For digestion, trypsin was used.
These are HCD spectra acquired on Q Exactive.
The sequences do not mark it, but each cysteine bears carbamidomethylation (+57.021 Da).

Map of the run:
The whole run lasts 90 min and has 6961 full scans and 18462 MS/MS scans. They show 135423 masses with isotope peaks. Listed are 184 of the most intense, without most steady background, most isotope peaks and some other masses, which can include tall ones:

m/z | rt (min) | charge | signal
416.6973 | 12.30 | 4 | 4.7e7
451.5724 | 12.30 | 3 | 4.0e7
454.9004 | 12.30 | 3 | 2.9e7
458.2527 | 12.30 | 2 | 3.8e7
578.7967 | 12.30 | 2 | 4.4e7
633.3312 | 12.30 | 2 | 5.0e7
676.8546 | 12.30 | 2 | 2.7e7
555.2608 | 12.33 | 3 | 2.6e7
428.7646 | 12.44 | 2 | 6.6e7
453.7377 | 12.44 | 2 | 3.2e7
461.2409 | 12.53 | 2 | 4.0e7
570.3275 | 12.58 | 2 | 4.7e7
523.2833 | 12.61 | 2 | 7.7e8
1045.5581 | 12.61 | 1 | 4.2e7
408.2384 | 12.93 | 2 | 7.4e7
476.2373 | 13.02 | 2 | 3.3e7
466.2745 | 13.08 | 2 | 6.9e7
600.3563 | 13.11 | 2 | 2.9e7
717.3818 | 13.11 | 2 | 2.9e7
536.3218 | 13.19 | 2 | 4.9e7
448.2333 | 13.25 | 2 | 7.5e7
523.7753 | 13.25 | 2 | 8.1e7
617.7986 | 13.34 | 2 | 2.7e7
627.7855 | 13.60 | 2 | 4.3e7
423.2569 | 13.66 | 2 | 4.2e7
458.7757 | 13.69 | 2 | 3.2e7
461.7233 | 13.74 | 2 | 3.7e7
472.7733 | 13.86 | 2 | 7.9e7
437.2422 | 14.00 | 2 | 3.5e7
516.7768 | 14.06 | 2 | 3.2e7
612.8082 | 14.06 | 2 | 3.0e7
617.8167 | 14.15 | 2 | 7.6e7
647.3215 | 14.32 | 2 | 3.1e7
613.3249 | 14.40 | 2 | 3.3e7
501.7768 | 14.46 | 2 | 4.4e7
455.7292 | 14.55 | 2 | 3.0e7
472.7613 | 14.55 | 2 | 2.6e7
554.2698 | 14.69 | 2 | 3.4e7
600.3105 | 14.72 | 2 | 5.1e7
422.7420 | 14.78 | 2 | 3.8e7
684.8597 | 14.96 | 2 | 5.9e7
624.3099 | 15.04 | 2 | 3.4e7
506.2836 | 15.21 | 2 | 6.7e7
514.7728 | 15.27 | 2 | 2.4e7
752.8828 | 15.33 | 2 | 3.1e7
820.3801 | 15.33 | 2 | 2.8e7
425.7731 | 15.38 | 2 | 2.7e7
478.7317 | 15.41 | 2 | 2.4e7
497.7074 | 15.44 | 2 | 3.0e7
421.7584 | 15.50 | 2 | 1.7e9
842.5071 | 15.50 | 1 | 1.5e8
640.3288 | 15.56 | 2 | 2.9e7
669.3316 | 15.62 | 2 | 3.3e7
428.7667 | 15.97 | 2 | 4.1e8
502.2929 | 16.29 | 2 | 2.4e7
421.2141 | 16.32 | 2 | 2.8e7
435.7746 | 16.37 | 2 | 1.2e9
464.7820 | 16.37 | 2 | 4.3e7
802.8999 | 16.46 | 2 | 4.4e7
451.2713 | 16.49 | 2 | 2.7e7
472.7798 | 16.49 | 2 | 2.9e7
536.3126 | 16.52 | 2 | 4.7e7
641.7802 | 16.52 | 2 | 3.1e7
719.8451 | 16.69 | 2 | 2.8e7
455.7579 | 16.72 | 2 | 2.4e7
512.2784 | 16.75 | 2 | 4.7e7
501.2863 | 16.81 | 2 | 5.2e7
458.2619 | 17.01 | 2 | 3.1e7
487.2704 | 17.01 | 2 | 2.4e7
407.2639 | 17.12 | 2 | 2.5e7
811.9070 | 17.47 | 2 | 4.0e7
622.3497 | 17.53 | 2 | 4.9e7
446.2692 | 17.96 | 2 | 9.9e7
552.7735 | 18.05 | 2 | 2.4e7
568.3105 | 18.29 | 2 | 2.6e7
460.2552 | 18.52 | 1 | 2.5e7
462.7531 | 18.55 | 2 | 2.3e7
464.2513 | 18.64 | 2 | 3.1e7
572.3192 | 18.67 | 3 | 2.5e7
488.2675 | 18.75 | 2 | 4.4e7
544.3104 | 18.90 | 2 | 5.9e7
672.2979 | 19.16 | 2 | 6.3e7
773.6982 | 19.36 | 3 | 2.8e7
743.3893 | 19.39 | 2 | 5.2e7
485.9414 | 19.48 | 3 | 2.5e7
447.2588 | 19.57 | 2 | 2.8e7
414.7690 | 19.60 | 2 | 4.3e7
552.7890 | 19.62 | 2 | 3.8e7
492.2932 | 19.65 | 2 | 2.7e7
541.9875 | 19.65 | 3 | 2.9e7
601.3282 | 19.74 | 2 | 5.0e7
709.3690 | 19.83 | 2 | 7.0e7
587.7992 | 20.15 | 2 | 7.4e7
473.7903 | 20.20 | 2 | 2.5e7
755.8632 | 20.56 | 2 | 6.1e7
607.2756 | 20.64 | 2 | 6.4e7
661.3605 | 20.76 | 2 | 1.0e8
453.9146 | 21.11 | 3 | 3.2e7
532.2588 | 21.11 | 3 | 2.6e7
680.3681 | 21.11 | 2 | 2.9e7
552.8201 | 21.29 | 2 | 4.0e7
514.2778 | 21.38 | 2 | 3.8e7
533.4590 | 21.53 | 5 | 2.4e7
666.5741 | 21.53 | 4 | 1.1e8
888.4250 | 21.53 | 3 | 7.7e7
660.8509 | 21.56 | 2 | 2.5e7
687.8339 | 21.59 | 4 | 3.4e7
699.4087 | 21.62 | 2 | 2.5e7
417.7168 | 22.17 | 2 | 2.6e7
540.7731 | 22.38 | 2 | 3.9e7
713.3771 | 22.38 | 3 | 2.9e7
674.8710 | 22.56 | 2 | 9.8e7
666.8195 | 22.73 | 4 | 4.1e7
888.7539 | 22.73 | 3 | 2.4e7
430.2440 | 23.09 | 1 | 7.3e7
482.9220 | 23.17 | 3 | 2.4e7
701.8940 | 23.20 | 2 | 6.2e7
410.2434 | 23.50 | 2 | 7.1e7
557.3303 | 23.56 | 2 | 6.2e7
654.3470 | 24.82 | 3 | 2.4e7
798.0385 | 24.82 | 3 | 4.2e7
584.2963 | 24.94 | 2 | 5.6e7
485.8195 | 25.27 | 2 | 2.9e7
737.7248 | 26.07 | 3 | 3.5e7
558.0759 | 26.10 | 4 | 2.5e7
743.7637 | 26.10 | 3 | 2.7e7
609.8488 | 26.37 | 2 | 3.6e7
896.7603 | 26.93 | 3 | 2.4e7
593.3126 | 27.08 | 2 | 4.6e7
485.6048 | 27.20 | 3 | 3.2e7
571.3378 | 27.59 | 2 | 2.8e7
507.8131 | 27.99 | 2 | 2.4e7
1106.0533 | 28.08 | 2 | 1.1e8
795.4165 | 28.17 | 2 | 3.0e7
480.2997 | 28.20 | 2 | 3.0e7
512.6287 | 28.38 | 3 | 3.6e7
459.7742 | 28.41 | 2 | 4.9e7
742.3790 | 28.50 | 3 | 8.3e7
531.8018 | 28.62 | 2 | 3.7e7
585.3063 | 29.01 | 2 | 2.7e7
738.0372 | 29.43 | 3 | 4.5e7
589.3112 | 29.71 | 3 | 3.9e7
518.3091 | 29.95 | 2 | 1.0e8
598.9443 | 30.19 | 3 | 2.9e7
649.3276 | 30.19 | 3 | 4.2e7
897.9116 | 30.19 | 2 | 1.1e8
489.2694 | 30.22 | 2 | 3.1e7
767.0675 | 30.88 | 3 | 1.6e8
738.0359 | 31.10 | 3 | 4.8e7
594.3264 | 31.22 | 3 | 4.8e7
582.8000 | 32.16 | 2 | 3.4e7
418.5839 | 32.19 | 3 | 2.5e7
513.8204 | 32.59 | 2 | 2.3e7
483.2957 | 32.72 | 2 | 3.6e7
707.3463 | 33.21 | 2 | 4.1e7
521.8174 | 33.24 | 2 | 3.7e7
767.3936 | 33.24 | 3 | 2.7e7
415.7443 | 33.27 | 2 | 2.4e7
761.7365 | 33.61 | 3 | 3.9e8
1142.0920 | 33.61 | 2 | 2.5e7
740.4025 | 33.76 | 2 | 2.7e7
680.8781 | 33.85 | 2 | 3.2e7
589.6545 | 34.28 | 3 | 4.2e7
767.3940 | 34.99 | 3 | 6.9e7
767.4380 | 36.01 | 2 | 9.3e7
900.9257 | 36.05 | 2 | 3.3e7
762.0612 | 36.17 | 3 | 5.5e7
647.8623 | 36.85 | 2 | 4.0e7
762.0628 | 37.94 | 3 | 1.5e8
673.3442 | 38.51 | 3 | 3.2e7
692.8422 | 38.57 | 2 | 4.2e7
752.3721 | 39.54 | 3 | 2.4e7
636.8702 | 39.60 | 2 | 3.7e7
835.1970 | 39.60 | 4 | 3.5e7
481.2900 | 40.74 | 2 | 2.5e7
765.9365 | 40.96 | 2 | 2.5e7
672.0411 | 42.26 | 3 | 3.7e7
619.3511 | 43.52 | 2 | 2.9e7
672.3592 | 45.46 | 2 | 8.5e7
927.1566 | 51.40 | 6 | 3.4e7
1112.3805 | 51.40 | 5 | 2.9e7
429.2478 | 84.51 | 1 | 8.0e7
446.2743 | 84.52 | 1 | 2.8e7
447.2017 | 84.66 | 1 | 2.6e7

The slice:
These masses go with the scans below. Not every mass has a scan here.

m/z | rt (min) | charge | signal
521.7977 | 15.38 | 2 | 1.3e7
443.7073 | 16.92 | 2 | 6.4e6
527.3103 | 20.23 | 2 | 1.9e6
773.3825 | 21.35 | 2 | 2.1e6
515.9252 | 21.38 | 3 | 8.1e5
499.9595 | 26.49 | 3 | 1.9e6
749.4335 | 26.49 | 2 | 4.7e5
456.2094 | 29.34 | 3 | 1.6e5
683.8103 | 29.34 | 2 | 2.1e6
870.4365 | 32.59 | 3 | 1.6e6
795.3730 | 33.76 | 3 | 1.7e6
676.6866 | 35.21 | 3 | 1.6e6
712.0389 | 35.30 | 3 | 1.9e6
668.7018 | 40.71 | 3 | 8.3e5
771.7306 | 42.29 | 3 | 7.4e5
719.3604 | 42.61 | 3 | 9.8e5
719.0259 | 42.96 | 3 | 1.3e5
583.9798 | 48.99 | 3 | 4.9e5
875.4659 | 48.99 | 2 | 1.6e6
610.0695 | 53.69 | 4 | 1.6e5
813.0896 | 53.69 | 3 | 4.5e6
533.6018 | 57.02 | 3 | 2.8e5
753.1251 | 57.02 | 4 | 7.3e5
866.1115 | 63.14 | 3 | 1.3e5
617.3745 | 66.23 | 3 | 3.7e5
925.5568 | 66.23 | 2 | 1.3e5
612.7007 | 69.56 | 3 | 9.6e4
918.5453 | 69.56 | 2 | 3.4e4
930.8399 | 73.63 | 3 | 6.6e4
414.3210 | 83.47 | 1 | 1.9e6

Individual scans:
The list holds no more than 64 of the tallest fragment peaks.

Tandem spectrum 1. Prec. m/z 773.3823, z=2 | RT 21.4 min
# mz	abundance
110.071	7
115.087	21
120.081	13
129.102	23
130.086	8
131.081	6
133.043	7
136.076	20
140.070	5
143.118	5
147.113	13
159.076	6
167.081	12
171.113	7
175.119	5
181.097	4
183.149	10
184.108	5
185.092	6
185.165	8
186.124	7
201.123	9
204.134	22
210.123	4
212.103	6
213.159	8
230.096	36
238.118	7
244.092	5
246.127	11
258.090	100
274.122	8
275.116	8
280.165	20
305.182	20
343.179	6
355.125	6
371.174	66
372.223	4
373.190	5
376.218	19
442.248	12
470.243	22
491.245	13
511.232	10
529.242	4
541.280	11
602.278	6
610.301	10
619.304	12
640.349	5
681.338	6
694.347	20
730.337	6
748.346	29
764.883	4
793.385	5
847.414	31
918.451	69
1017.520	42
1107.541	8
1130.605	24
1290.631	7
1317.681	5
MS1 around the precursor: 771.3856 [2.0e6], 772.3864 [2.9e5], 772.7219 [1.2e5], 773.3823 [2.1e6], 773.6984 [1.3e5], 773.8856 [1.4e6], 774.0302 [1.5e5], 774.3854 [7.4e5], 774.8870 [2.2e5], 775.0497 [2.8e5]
Fragment ions:
mz,ion
129.102,y1-H2O
130.086,y1-NH3
131.081,a2
133.043,imm. C(cam)
143.118,int(VA-CO)
147.113,y1
159.076,b2
171.113,int(VA)
185.165,int(LV-CO)
186.124,y2-H2O
204.134,y2
213.159,int(LV)
230.096,int(PC-CO)
238.118,b3-H2O
244.092,int(QD)
246.127,int(CL-CO)
258.090,int(PC)
274.122,int(CL)
305.182,y3
371.174,int(PCL)
373.190,int(CLV)
376.218,y4
470.243,int(PCLV)
491.245,y5
511.232,b5-H2O
529.242,b5
541.280,int(PCLVA)
602.278,y6-NH3
610.301,b6-H2O
619.304,y6
640.349,int(PCLVAV)
681.338,b7-H2O
694.347,y13++
730.337,y7-H2O
748.346,y7
847.414,y8
918.451,y9
1017.520,y10
1130.605,y11
1290.631,y12
Putative IDs:
#1 GTPCLVAVEQDATGK (0.99)

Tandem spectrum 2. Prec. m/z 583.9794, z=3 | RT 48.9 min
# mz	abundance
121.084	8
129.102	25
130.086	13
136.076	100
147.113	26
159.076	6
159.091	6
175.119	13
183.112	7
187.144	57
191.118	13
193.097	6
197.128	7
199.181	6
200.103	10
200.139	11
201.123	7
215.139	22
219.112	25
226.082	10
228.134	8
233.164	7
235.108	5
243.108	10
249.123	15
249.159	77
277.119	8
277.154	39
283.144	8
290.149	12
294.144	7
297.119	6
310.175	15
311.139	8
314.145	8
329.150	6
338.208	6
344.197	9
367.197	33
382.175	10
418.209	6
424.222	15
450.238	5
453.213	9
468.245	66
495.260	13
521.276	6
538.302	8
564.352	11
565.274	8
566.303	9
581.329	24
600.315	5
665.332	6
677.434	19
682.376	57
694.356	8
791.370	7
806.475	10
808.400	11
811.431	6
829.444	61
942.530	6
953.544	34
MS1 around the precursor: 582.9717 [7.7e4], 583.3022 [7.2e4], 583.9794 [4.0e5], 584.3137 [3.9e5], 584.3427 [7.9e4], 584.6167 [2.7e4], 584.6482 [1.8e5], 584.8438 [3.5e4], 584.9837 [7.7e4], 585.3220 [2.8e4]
Fragment ions:
mz,ion
129.102,y1-H2O
130.086,y1-NH3
136.076,imm. Y
147.113,y1
159.076,int(TG)
187.144,int(TI-CO)
191.118,int(FA-CO)
197.128,int(TI-H2O)
200.103,int(AQ)
200.139,int(NL-CO)
215.139,int(TI)
219.112,int(FA)
228.134,int(NL)
243.108,int(QN)
249.123,int(FT)
249.159,a2
277.154,b2
283.144,int(YF-CO)
290.149,int(FAA)
310.175,y2
311.139,int(YF)
314.145,int(AQN)
367.197,y3
382.175,int(YFA)
418.209,int(FAAQ)
424.222,b3
450.238,y4-H2O
453.213,int(YFAA)
468.245,y4
495.260,b4
581.329,y5
682.376,y6
694.356,b6
791.370,b7-NH3
808.400,b7
811.431,y7-H2O
829.444,y7
942.530,y8
Putative IDs:
#1 LYFAAQNLFTITGYK (0.99)

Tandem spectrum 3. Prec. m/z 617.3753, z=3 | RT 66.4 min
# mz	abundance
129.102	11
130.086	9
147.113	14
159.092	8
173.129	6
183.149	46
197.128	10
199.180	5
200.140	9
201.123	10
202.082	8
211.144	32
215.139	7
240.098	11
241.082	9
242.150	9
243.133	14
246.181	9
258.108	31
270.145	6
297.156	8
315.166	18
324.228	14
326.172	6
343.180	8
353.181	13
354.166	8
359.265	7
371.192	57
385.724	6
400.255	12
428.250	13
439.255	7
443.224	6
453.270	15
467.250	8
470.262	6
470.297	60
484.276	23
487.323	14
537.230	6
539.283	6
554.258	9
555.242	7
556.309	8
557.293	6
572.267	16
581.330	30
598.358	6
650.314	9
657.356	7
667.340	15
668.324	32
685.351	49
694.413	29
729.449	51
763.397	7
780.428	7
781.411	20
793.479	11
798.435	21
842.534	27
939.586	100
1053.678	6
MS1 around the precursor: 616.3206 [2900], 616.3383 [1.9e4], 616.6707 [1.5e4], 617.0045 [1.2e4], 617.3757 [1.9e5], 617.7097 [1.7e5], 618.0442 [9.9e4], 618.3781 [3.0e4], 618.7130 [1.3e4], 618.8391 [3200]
Fragment ions: no assignments
Putative IDs: unassigned

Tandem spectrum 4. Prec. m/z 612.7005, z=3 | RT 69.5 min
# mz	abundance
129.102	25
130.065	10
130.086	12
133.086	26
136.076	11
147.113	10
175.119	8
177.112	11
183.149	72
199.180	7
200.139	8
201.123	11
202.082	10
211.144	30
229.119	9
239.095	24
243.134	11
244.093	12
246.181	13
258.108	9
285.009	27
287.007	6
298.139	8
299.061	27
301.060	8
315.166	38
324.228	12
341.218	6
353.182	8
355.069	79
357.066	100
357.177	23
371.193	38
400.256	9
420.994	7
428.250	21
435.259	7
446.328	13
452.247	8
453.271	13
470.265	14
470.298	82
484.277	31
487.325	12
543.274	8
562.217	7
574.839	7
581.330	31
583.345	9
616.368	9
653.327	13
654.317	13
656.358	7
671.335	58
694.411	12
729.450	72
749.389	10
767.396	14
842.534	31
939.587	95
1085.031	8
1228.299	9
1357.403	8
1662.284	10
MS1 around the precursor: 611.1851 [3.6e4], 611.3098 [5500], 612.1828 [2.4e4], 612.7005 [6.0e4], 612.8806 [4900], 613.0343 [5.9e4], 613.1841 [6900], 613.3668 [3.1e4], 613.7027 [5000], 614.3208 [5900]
Fragment ions:
mz,ion
129.102,y1-H2O
130.086,y1-NH3
147.113,y1
201.123,b2
246.181,y2
298.139,b3-NH3
315.166,b3
324.228,int(ILP)
341.218,int(QIV)
353.182,int(LEQ-H2O)
357.177,int(IQD)
371.193,int(LEQ)
400.256,a4
428.250,b4
453.271,int(PLLE)
470.298,y8++
484.277,int(LLEQ)
487.325,y4
581.330,int(PLLEQ)
616.368,y5
653.327,b6-H2O
671.335,b6
694.411,int(PLLEQI)
729.450,y6
767.396,b7-NH3
842.534,y7
939.587,y8
Putative IDs:
#1 ISNIQDILPLLEQIVK (0.99)

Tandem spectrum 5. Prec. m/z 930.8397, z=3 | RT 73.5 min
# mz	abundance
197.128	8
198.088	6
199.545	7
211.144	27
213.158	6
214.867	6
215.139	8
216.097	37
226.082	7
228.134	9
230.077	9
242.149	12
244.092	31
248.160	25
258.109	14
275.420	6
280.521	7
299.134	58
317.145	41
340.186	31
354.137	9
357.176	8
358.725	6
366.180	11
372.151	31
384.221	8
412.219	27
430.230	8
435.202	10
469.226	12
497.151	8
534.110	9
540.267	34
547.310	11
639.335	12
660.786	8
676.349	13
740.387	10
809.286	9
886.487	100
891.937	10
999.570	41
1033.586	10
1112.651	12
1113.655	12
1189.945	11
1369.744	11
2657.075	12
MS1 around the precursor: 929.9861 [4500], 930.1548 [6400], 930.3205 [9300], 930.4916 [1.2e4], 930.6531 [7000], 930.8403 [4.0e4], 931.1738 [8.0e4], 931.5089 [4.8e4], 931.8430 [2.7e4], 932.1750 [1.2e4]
Fragment ions: no assignments
Putative IDs: no reliable match

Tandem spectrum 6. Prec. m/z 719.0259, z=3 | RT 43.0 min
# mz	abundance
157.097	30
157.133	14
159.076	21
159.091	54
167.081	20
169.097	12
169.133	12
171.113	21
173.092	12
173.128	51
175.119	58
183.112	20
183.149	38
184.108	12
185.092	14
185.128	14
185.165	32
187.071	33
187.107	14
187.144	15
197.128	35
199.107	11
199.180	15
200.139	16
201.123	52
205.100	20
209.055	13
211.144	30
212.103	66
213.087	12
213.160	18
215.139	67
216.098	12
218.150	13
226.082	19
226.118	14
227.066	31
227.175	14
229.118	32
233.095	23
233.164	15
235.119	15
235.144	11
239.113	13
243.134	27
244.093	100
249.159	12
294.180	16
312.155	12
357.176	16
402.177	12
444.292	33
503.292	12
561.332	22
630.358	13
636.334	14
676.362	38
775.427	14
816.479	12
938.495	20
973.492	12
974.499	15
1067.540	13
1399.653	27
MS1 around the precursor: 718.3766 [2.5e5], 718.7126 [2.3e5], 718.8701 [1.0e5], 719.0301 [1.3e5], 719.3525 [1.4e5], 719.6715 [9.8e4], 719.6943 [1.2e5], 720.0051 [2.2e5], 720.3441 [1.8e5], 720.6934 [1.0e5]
Fragment ions:
mz,ion
175.119,y1
205.100,a2
233.095,b2
561.332,y5
676.362,y6
775.427,y7
938.495,y8
1067.540,y9
Putative IDs:
#1 TMVTAEGEGVIEYVDATTIR (0.90)

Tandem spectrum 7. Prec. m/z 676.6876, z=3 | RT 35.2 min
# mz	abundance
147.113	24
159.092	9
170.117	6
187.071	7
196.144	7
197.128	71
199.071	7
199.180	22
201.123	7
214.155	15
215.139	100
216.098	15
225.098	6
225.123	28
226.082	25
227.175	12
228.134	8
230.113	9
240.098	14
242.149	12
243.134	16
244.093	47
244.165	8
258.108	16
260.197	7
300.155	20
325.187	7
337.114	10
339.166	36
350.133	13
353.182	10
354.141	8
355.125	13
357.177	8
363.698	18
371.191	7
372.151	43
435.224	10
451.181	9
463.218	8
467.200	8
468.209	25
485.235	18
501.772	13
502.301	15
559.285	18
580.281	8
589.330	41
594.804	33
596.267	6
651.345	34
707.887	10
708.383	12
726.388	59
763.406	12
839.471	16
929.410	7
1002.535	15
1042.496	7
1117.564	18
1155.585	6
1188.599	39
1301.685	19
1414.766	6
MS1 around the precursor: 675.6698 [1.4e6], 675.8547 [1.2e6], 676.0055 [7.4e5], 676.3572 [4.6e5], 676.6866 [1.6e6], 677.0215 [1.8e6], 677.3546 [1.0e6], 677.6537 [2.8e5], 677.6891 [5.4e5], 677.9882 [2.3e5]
Fragment ions:
mz,ion
147.113,y1
187.071,int(AD)
199.180,int(II-CO)
214.155,int(QI-CO)
215.139,a2
216.098,int(SGA)
225.098,int(HS)
225.123,b2-H2O
226.082,int(NE-H2O)
227.175,int(II)
228.134,int(IN)
230.113,int(EQ-CO)
240.098,int(EQ-H2O)
242.149,int(QI)
243.134,b2
244.093,int(NE)
258.108,int(EQ)
260.197,y2
300.155,int(IAD)
339.166,b3-H2O
350.133,int(ADY)
353.182,int(EQI-H2O)
354.141,int(NEQ-H2O)
357.177,b3
363.698,y7++
371.191,int(EQI)
372.151,int(NEQ)
463.218,int(IADY)
468.209,b4-H2O
485.235,int(INEQ)
501.772,y9++
502.301,y5
559.285,y10++
589.330,y6
594.804,y11++
596.267,b5-H2O
651.345,y12++
707.887,y13++
708.383,y7-H2O
726.388,y7
763.406,y14-NH3++
839.471,y8
1002.535,y9
1117.564,y10
1188.599,y11
1301.685,y12
1414.766,y13
Putative IDs:
#1 EINEQIIADYIHSGANIK (0.99)

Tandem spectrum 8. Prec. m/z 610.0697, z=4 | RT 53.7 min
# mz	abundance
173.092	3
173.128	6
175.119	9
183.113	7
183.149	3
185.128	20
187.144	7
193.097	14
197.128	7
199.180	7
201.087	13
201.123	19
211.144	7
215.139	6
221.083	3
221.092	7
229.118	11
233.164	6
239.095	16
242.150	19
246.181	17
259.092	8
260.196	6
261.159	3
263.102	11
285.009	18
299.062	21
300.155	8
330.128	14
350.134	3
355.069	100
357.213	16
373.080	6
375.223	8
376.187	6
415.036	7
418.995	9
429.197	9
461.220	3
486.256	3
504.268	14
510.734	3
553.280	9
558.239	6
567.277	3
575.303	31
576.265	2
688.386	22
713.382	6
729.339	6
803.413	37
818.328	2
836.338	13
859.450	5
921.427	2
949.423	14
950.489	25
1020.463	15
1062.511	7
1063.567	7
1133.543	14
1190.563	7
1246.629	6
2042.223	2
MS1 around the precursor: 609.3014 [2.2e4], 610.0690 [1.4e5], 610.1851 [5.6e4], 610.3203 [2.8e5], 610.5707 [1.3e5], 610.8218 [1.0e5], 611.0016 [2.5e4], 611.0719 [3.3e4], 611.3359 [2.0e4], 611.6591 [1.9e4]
Fragment ions:
mz,ion
185.128,b2
242.150,b3
246.181,y2
300.155,int(DLA)
330.128,int(AEE)
350.134,int(GYE)
357.213,y3-H2O
375.223,y3
376.187,int(IFD)
429.197,int(DLAE)
486.256,y4-H2O
504.268,y4
510.734,b9++
567.277,b10++
575.303,y5
688.386,y6
803.413,y7
950.489,y8
1020.463,b9
1063.567,y9
1133.543,b10
1246.629,b11
Putative IDs:
#1 AIGYEQDKDILQIFDLAEEVK (0.99)

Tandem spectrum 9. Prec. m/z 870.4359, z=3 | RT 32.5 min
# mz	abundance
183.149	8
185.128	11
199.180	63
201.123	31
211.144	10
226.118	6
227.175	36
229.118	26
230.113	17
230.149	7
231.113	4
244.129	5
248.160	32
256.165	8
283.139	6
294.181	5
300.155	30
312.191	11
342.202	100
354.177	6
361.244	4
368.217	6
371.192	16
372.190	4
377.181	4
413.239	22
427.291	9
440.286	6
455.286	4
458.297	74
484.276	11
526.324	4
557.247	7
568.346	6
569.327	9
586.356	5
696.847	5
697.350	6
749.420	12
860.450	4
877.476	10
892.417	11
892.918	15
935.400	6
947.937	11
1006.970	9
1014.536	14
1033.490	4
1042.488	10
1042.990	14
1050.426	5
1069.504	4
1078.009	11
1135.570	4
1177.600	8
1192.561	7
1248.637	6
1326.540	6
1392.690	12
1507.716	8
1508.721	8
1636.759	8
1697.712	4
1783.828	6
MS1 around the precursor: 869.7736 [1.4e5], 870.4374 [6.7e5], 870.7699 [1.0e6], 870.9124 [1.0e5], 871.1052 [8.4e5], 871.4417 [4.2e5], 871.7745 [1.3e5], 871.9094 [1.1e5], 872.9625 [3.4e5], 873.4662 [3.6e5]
Fragment ions:
mz,ion
183.149,int(PL-CO)
185.128,int(IA)
199.180,a2
201.123,int(LD-CO)
211.144,int(PL)
226.118,int(QP)
227.175,b2
229.118,int(LD)
230.113,int(TQ)
230.149,y2-H2O
244.129,int(AAT)
248.160,y2
256.165,int(IAA)
294.181,int(PLT-H2O)
300.155,int(DIA)
312.191,int(PLT)
342.202,b3
361.244,y3
371.192,int(DIAA)
372.190,int(AATQ)
377.181,int(TQF)
413.239,int(LDIA)
427.291,a4
440.286,y4-H2O
455.286,b4
458.297,y4
526.324,b5
557.247,int(HQYQ)
568.346,y5-H2O
569.327,y5-NH3
586.356,y5
696.847,y12++
697.350,y12++ isotope
749.420,y6
860.450,y7-NH3
877.476,y7
892.417,y15++
892.918,y15++ isotope
947.937,y16-NH3++
1006.970,y17++
1014.536,y8
1033.490,y18-H2O++
1042.488,y18++
1042.990,y18++ isotope
1069.504,y19-NH3++
1078.009,y19++
1177.600,y9
1248.637,y10
1392.690,y12
1507.716,y13
1508.721,y13 isotope
1636.759,y14
1783.828,y15
Putative IDs:
#1 ILDIAATQFEDGSAYHQYQPLTK (0.99)

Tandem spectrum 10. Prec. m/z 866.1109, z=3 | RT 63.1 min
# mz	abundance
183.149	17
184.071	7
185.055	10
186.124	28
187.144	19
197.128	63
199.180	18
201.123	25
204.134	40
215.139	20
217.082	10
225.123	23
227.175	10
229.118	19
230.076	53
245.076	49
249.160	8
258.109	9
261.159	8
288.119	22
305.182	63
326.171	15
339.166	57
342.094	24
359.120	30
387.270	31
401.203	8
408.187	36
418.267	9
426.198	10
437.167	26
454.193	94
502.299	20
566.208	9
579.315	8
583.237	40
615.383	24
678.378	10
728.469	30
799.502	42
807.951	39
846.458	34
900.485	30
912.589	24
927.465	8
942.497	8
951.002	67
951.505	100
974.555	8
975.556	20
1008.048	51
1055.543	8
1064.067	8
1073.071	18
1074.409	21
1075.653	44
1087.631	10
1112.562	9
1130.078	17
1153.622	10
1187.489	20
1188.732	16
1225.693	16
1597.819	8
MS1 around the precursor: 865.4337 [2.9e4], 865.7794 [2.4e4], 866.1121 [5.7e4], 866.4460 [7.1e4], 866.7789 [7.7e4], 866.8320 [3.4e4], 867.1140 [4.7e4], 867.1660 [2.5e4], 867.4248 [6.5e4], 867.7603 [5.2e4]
Fragment ions:
mz,ion
186.124,y2-H2O
197.128,a2
201.123,y4-NH3++
204.134,y2
225.123,b2
288.119,int(TAD)
305.182,y3
339.166,b3
359.120,int(NDE)
401.203,int(ITAD)
418.267,y4
426.198,a4
437.167,b4-NH3
454.193,b4
566.208,b5-NH3
583.237,b5
846.458,y8
900.485,y16++
942.497,y17-NH3++
951.002,y17++
951.505,y17++ isotope
974.555,y9
1087.631,y10
Putative IDs:
#1 (pyro)-QINDEITADIFEHLKGLEEITGK (0.99)

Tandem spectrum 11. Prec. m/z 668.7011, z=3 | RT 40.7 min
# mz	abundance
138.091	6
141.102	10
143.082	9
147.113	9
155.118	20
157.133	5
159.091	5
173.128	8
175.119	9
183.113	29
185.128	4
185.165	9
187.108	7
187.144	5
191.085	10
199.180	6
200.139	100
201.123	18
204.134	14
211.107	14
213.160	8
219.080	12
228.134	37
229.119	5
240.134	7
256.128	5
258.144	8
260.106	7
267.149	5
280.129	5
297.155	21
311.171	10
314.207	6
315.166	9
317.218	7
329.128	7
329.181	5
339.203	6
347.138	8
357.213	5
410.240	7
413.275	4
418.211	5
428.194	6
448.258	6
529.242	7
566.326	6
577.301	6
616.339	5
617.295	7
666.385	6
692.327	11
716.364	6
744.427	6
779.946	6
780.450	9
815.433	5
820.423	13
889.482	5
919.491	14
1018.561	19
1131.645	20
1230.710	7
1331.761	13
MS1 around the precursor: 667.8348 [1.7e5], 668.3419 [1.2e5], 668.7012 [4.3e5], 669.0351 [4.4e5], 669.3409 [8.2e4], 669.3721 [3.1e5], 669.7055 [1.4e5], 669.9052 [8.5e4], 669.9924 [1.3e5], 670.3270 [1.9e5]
Fragment ions:
mz,ion
147.113,y1
173.128,int(LS-CO)
183.113,int(LS-H2O)
185.165,int(VI-CO)
187.108,y2-NH3
191.085,int(SM-CO)
200.139,a2
201.123,int(LS)
204.134,y2
211.107,b2-NH3
213.160,int(VI)
219.080,int(SM)
228.134,b2
240.134,int(GVT-H2O)
258.144,int(GVT)
260.106,int(MAG)
297.155,b3-H2O
314.207,int(TVI)
315.166,b3
317.218,y3
329.181,int(AGVT)
347.138,int(SMAG)
357.213,int(GVTV)
413.275,int(VTVI)
428.194,b4-H2O
448.258,y4
566.326,y10++
577.301,y5
666.385,y12++
692.327,y6
744.427,y14++
779.946,y15++
780.450,y15++ isotope
820.423,y7
919.491,y8
1018.561,y9
1131.645,y10
1230.710,y11
1331.761,y12
Putative IDs:
#1 NLSMAGVTVIVVKDEMLGK (0.99)

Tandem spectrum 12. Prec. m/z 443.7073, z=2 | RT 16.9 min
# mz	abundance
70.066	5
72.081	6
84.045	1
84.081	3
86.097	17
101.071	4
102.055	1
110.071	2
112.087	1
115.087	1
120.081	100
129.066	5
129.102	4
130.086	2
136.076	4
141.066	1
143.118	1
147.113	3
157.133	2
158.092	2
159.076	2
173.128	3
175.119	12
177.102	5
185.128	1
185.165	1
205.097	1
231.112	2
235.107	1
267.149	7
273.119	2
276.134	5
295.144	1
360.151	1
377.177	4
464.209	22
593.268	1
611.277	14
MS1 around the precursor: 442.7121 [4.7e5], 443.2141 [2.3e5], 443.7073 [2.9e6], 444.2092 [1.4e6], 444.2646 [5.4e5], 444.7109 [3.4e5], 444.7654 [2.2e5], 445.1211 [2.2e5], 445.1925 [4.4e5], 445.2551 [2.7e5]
Fragment ions:
mz,ion
101.071,a2
112.087,imm. R-NH3
120.081,imm. F
129.066,b2
158.092,y1-NH3
175.119,y1
177.102,int(GF-CO)
205.097,int(GF)
235.107,int(FS)
267.149,int(FF-CO)
273.119,y2-NH3
276.134,b3
295.144,int(FF)
360.151,y3-NH3
377.177,y3
464.209,y4
593.268,y5-H2O
611.277,y5
Putative IDs:
#1 AGFFSSDR (0.99)

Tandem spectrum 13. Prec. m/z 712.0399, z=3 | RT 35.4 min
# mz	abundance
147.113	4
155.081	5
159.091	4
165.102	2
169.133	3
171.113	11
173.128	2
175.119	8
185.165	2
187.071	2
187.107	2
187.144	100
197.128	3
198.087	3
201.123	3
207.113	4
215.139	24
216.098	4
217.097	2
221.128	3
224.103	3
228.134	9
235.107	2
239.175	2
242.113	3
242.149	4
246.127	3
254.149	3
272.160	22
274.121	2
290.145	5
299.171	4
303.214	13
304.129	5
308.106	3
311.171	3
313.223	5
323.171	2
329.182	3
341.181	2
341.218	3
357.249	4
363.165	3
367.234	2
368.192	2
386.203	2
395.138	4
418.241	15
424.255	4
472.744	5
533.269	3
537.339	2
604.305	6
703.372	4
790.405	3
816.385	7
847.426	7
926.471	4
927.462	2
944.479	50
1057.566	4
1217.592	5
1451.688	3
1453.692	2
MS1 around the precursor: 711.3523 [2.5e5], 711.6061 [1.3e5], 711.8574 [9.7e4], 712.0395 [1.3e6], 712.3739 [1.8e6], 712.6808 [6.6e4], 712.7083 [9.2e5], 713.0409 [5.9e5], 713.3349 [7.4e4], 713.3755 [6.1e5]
Fragment ions:
mz,ion
147.113,y1
155.081,int(PG)
171.113,int(IG)
187.071,int(AD)
187.107,int(SV)
187.144,a2
197.128,b2-H2O
198.087,int(QS-H2O)
207.113,int(SF-CO)
215.139,b2
216.098,int(QS)
217.097,int(SF-H2O)
224.103,int(PGS-H2O)
228.134,int(GIG)
235.107,int(SF)
242.113,int(PGS)
242.149,int(LQ)
246.127,int(CI-CO)
254.149,b3-H2O
272.160,b3
274.121,int(CI)
299.171,int(GLQ)
303.214,y2
308.106,int(FC)
311.171,int(LQS-H2O)
329.182,int(LQS)
341.181,int(PGSV)
341.218,int(IGIG)
363.165,int(QSF)
367.234,b4-H2O
386.203,int(GLQS)
395.138,int(SFC)
418.241,y3
424.255,b5-H2O
472.744,y9++
533.269,y4
537.339,b6-H2O
604.305,y5
703.372,y6
790.405,y7
847.426,y8
926.471,y9-H2O
944.479,y9
1057.566,y10
1217.592,y11
1451.688,y13
Putative IDs:
#1 TIGIGLQSFCIPGSVADDRK (0.99)

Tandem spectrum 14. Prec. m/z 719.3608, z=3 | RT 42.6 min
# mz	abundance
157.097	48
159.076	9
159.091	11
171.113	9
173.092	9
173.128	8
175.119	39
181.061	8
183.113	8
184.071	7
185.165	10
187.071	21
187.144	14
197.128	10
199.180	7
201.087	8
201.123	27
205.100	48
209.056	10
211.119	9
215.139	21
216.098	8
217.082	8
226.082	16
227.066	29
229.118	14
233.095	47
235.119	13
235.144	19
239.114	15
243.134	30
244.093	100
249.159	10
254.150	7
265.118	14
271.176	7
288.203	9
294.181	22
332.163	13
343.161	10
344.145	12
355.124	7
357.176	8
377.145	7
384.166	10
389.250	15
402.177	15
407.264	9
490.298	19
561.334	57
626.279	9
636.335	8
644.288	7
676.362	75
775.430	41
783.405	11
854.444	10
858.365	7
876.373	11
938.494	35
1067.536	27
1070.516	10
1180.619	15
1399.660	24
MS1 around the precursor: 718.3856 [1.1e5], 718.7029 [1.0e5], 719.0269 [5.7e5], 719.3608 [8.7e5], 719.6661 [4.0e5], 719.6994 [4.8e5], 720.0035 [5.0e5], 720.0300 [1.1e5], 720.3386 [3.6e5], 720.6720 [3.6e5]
Fragment ions:
mz,ion
157.097,int(GV)
159.076,int(EG-CO)
173.092,int(TA)
173.128,int(VT-CO)
175.119,y1
183.113,int(VT-H2O)
187.071,int(EG)
187.144,int(TI-CO)
197.128,int(TI-H2O)
201.087,int(AE)
201.123,int(VT)
205.100,a2
215.139,int(TI)
226.082,int(GEG-H2O)
233.095,b2
243.134,int(IE)
244.093,int(GEG)
271.176,y2-NH3
288.203,y2
332.163,b3
343.161,int(GEGV)
389.250,y3
490.298,y4
561.334,y5
676.362,y6
775.430,y7
858.365,b9-H2O
876.373,b9
938.494,y8
1067.536,y9
1070.516,b11-H2O
1180.619,y10
Putative IDs:
#1 TMVTAEGEGVIEYVDATTIR isolated at M+1 (0.99)

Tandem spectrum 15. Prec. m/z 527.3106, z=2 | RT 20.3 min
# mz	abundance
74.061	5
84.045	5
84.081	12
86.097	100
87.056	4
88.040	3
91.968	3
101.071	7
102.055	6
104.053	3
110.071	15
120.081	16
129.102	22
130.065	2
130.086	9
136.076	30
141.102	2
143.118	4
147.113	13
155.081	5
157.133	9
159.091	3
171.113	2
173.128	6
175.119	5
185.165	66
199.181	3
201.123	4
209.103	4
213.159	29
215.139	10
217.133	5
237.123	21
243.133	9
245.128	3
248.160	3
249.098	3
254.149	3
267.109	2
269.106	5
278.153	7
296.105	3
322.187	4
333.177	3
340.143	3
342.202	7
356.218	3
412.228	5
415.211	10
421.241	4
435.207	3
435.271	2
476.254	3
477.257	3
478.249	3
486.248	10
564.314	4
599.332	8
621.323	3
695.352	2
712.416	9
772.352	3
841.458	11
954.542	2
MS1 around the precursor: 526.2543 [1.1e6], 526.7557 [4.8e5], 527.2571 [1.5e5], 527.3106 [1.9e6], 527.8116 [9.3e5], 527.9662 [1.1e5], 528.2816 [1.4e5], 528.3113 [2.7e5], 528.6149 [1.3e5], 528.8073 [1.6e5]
Fragment ions:
mz,ion
84.045,imm. E-H2O
84.081,imm. K-NH3
86.097,imm. L/I
102.055,imm. E
104.053,imm. M
110.071,imm. H
129.102,y1-H2O
130.086,y1-NH3
147.113,y1
185.165,a2
209.103,int(HA)
213.159,b2
215.139,int(EL-CO)
243.133,int(EL)
278.153,y2
322.187,int(LHA)
340.143,int(HAM)
342.202,b3
356.218,int(ELL)
412.228,y7-H2O++
435.271,int(LLHA)
486.248,y4
599.332,y5
712.416,y6
841.458,y7
Putative IDs:
#1 LVELLHAMK (0.98)

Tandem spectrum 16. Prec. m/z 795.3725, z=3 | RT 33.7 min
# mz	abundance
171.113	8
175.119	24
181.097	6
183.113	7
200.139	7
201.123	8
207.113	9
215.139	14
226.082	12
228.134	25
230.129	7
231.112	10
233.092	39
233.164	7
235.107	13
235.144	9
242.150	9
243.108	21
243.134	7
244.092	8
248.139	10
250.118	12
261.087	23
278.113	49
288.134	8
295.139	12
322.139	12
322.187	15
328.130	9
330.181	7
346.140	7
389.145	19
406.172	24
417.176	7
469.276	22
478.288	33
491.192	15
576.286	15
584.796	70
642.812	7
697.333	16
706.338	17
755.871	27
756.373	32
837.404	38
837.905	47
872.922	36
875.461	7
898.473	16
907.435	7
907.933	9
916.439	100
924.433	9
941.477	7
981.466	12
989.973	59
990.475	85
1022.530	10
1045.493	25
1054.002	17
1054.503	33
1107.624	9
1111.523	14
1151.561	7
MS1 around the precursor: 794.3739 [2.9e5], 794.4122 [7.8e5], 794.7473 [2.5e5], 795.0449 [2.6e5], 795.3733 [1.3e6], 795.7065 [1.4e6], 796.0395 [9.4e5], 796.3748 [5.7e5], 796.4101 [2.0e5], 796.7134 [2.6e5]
Fragment ions:
mz,ion
175.119,y1
200.139,int(VQ-CO)
207.113,int(FS-CO)
228.134,int(VQ)
235.107,int(FS)
243.108,int(NQ)
244.092,int(QD)
250.118,a2
261.087,b2-NH3
278.113,b2
322.139,int(SAY)
322.187,y2
389.145,b3-NH3
406.172,b3
478.288,y3
576.286,y4-NH3
584.796,y9++
697.333,y11-H2O++
706.338,y11++
755.871,y12++
756.373,y12++ isotope
837.404,y13++
837.905,y13++ isotope
872.922,y14++
907.435,y15-H2O++
907.933,y15-NH3++
916.439,y15++
924.433,y7-NH3
981.466,y16-NH3++
989.973,y16++
990.475,y16++ isotope
1045.493,y17-NH3++
1054.002,y17++
1054.503,y17++ isotope
1151.561,y9-NH3
Putative IDs:
#1 YNQFSAYVQDQVNFSDRFR (0.99)

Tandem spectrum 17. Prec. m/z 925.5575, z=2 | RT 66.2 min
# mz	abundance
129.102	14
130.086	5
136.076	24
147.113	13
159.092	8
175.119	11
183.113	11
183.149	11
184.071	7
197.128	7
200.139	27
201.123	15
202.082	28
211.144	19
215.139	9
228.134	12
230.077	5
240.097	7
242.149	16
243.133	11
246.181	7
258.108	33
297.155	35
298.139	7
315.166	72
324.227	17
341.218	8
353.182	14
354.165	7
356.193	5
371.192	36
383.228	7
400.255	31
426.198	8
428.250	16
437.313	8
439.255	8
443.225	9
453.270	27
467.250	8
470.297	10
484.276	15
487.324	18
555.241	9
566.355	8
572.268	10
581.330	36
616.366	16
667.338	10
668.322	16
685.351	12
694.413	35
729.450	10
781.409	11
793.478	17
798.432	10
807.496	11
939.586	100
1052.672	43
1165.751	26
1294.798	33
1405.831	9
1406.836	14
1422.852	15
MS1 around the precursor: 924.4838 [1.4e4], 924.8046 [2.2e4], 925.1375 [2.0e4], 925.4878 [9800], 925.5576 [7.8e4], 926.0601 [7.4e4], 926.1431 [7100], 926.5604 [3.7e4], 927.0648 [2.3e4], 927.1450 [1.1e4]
Fragment ions: no assignments
Putative IDs: unassigned

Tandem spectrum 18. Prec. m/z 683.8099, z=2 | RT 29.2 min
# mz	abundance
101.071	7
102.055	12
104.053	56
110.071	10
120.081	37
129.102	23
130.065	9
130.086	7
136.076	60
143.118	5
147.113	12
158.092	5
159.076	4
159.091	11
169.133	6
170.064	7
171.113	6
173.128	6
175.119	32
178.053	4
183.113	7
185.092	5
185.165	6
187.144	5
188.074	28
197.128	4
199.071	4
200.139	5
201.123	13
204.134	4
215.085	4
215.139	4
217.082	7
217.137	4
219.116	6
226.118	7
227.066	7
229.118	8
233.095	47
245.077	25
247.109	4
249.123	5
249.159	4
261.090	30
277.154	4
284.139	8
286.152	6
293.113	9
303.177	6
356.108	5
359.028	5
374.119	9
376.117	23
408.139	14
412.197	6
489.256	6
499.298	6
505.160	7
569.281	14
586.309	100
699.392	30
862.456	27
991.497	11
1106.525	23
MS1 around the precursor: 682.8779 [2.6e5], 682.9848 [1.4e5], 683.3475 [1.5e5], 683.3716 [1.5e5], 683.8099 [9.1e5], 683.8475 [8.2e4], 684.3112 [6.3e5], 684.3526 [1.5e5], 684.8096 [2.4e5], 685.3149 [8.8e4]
Fragment ions:
mz,ion
101.071,imm. Q
102.055,imm. E
104.053,imm. M
136.076,imm. Y
158.092,y1-NH3
159.091,imm. W
175.119,y1
217.082,int(ED-CO)
227.066,int(ED-H2O)
233.095,a2
245.077,int(ED)
249.159,int(YL-CO)
261.090,b2
277.154,int(YL)
284.139,int(PW)
286.152,y2-NH3
293.113,int(EY)
303.177,y2
356.108,int(EDE-H2O)
374.119,int(EDE)
376.117,b3
408.139,int(DEY)
412.197,int(PWQ)
489.256,y3
505.160,b4
569.281,y4-NH3
586.309,y4
699.392,y5
862.456,y6
991.497,y7
1106.525,y8
Putative IDs:
#1 MEDEYLPWQR (0.99)

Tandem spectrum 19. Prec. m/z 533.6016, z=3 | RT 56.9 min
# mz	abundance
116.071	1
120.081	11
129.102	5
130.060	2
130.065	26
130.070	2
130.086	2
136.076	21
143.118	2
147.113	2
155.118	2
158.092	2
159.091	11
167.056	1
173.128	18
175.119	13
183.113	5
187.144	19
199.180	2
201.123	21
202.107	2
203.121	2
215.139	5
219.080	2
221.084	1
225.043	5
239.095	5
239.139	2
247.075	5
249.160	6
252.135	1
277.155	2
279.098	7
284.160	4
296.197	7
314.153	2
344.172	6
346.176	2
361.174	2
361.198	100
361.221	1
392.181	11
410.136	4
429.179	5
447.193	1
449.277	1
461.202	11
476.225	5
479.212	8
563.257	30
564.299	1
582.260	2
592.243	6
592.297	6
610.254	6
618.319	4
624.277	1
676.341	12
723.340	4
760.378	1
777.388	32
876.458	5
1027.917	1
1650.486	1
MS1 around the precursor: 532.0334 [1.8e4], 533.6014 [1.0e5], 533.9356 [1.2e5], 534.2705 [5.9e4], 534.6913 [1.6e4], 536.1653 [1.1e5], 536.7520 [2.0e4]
Fragment ions: no assignments
Putative IDs: unidentified

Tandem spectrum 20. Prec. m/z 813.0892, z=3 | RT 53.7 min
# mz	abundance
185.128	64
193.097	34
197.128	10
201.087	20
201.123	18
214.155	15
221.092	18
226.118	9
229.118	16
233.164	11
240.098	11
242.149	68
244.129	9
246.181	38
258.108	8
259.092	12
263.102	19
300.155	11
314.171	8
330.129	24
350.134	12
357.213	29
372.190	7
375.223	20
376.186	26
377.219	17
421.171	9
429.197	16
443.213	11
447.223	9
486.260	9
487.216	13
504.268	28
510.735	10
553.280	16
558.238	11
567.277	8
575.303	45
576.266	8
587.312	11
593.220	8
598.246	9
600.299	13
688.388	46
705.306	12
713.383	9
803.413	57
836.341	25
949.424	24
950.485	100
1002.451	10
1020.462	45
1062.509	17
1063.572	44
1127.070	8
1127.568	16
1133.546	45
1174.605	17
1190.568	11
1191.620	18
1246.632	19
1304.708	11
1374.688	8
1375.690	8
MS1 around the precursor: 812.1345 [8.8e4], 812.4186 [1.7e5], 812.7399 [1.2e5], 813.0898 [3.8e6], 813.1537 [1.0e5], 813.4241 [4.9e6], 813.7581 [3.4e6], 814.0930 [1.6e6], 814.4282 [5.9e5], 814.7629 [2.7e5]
The same neutral mass as scan 8, in a different charge state and at about the same time. Shared peaks include scan 8's y2, y3, y4, y5, y6, y7, y8 and y9.
Fragment ions:
mz,ion
185.128,b2
193.097,int(GY-CO)
201.087,int(AE)
201.123,int(DI-CO)
214.155,a3
221.092,int(GY)
229.118,int(DI)
240.098,int(EQ-H2O)
242.149,b3
244.129,int(DK)
246.181,y2
258.108,int(EQ)
259.092,int(EE)
263.102,int(FD)
300.155,int(DLA)
314.171,int(LAE)
330.129,int(AEE)
350.134,int(GYE)
357.213,y3-H2O
372.190,int(QDK)
375.223,y3
376.186,int(IFD)
421.171,int(YEQ)
429.197,int(DLAE)
443.213,int(LAEE)
447.223,int(FDLA)
486.260,y4-H2O
487.216,int(QDKD)
504.268,y4
510.735,b9++
567.277,b10++
575.303,y5
587.312,y10-H2O++
688.388,y6
803.413,y7
950.485,y8
1002.451,b9-H2O
1020.462,b9
1063.572,y9
1127.070,y19++
1127.568,y19++ isotope
1133.546,b10
1174.605,y10-NH3
1191.620,y10
1246.632,b11
1304.708,y11
1374.688,b12
1375.690,b12 isotope
Putative IDs:
#1 AIGYEQDKDILQIFDLAEEVK (0.99)

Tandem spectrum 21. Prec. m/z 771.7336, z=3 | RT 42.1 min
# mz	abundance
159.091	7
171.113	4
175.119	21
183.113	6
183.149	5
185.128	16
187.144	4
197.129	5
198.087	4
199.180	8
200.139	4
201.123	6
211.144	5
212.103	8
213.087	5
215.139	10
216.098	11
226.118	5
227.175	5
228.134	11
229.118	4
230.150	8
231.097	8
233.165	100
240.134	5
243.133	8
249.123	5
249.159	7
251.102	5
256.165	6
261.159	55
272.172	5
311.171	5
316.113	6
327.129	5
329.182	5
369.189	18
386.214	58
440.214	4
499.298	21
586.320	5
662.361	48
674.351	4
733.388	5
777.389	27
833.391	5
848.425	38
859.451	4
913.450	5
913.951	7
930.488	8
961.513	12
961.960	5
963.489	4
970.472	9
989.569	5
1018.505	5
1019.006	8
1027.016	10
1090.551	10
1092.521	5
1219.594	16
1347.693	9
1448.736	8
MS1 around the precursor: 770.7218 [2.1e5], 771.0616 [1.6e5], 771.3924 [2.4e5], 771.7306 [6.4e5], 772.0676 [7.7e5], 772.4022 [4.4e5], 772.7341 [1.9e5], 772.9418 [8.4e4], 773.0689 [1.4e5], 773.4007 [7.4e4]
Fragment ions:
mz,ion
175.119,y1
183.149,int(LP-CO)
185.128,int(IA)
198.087,int(NT-H2O)
199.180,int(LL-CO)
200.139,int(LN-CO)
211.144,int(LP)
212.103,int(PN)
213.087,int(TE-H2O)
215.139,int(EI-CO)
216.098,int(NT)
227.175,int(LL)
228.134,int(LN)
230.150,int(TK)
231.097,int(TE)
233.165,a2
243.133,int(EI)
249.123,int(FT)
261.159,b2
311.171,int(LNT-H2O)
329.182,int(LNT)
369.189,y3-NH3
386.214,y3
499.298,y4
662.361,y5
674.351,y11++
733.388,b12++
777.389,y6
848.425,y7
913.450,y15++
913.951,y15++ isotope
961.513,y8
961.960,y16-NH3++
970.472,y16++
1018.505,y17-NH3++
1019.006,y17-NH3++ isotope
1027.016,y17++
1090.551,y9
1219.594,y10
1347.693,y11
1448.736,y12
Putative IDs:
#1 FLLNTEFTKEEIADYLPNR (0.99)

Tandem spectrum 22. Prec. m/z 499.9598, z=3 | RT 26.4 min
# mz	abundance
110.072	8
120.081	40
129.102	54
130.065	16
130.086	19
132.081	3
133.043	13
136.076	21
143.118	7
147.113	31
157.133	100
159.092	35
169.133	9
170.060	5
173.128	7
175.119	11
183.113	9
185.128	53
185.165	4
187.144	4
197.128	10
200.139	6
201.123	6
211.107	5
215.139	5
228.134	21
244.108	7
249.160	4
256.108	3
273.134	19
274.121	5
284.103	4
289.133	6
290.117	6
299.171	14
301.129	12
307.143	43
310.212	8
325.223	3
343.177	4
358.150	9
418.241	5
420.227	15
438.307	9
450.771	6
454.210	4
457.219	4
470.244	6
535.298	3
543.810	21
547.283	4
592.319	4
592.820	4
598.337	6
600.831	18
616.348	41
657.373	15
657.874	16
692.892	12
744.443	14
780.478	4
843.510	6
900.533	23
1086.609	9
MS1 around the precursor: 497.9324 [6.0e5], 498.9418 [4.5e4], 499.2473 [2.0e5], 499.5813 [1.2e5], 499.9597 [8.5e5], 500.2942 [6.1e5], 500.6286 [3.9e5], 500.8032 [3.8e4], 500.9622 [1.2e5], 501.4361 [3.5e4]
Fragment ions:
mz,ion
129.102,y1-H2O
130.086,y1-NH3
133.043,imm. C(cam)
147.113,y1
157.133,a2
159.092,imm. W
169.133,int(PV-CO)
185.128,b2
197.128,int(PV)
200.139,int(LN-CO)
228.134,int(LN)
244.108,int(WG)
273.134,int(NW-CO)
274.121,int(LC)
289.133,y2-H2O
290.117,y2-NH3
299.171,int(ALN)
301.129,int(NW)
307.143,y2
310.212,int(PVL)
325.223,int(VKP)
343.177,int(WGV)
358.150,int(NWG)
420.227,y3
438.307,int(KPVL)
450.771,y8++
457.219,int(NWGV)
470.244,int(PVLC)
535.298,y9-NH3++
543.810,y9++
592.319,y10-NH3++
592.820,y10-NH3++ isotope
598.337,b5
600.831,y10++
616.348,y5
657.373,y11++
657.874,y11++ isotope
692.892,y12++
744.443,y6
843.510,y7
900.533,y8
1086.609,y9
Putative IDs:
#1 LALNWGVKPVLCK (0.99)

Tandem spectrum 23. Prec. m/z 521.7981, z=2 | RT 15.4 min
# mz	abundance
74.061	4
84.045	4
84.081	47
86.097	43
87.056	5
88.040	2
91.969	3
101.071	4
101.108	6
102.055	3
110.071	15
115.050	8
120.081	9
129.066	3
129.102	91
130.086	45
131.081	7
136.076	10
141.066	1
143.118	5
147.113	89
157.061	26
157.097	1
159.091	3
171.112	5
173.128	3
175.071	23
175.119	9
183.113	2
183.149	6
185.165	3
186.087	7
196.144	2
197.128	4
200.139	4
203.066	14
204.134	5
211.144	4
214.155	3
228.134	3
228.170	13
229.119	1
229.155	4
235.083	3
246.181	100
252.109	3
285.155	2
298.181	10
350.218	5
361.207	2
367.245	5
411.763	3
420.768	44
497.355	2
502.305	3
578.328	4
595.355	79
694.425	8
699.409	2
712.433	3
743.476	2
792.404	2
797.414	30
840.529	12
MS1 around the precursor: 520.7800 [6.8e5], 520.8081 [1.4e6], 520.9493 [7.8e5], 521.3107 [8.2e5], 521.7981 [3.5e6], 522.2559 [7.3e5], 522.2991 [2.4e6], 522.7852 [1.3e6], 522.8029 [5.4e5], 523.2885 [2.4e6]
Fragment ions:
mz,ion
84.081,imm. K-NH3
86.097,imm. L/I
88.040,imm. D
101.108,imm. K
129.102,y1-H2O
130.086,y1-NH3
147.113,y1
175.071,a2
183.149,int(PL-CO)
203.066,b2
211.144,int(PL)
228.170,y2-H2O
229.119,int(LD)
229.155,y2-NH3
246.181,y2
285.155,b5++
361.207,y3
367.245,int(PLR)
411.763,y7-H2O++
420.768,y7++
595.355,int(PLRLD)
694.425,int(PLRLDV)
743.476,y6
797.414,b7
840.529,y7
Putative IDs:
#1 SDPLRLDVK (0.99)

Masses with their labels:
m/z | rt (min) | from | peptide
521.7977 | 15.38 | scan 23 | SDPLRLDVK
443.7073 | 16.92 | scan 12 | AGFFSSDR
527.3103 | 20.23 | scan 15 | LVELLHAMK
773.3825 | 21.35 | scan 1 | GTPCLVAVEQDATGK
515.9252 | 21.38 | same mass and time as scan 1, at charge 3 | GTPCLVAVEQDATGK
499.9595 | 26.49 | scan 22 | LALNWGVKPVLCK
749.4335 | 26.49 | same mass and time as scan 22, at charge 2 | LALNWGVKPVLCK
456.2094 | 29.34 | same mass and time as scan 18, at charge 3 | MEDEYLPWQR
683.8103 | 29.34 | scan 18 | MEDEYLPWQR
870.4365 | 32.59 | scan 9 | ILDIAATQFEDGSAYHQYQPLTK
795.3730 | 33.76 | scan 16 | YNQFSAYVQDQVNFSDRFR
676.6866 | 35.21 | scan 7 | EINEQIIADYIHSGANIK
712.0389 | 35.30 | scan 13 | TIGIGLQSFCIPGSVADDRK
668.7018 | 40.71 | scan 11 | NLSMAGVTVIVVKDEMLGK
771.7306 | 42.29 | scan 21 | FLLNTEFTKEEIADYLPNR
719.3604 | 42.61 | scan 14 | TMVTAEGEGVIEYVDATTIR isolated at M+1
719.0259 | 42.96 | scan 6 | TMVTAEGEGVIEYVDATTIR
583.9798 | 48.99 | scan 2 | LYFAAQNLFTITGYK
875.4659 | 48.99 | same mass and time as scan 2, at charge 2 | LYFAAQNLFTITGYK
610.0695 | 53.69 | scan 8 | AIGYEQDKDILQIFDLAEEVK
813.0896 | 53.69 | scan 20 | AIGYEQDKDILQIFDLAEEVK
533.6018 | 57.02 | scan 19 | no label
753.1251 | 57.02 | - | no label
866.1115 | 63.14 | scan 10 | (pyro)-QINDEITADIFEHLKGLEEITGK
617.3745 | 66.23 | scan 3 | no label
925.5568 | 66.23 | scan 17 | no label
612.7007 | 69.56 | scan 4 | ISNIQDILPLLEQIVK
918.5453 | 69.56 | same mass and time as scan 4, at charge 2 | ISNIQDILPLLEQIVK
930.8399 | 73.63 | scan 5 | no label
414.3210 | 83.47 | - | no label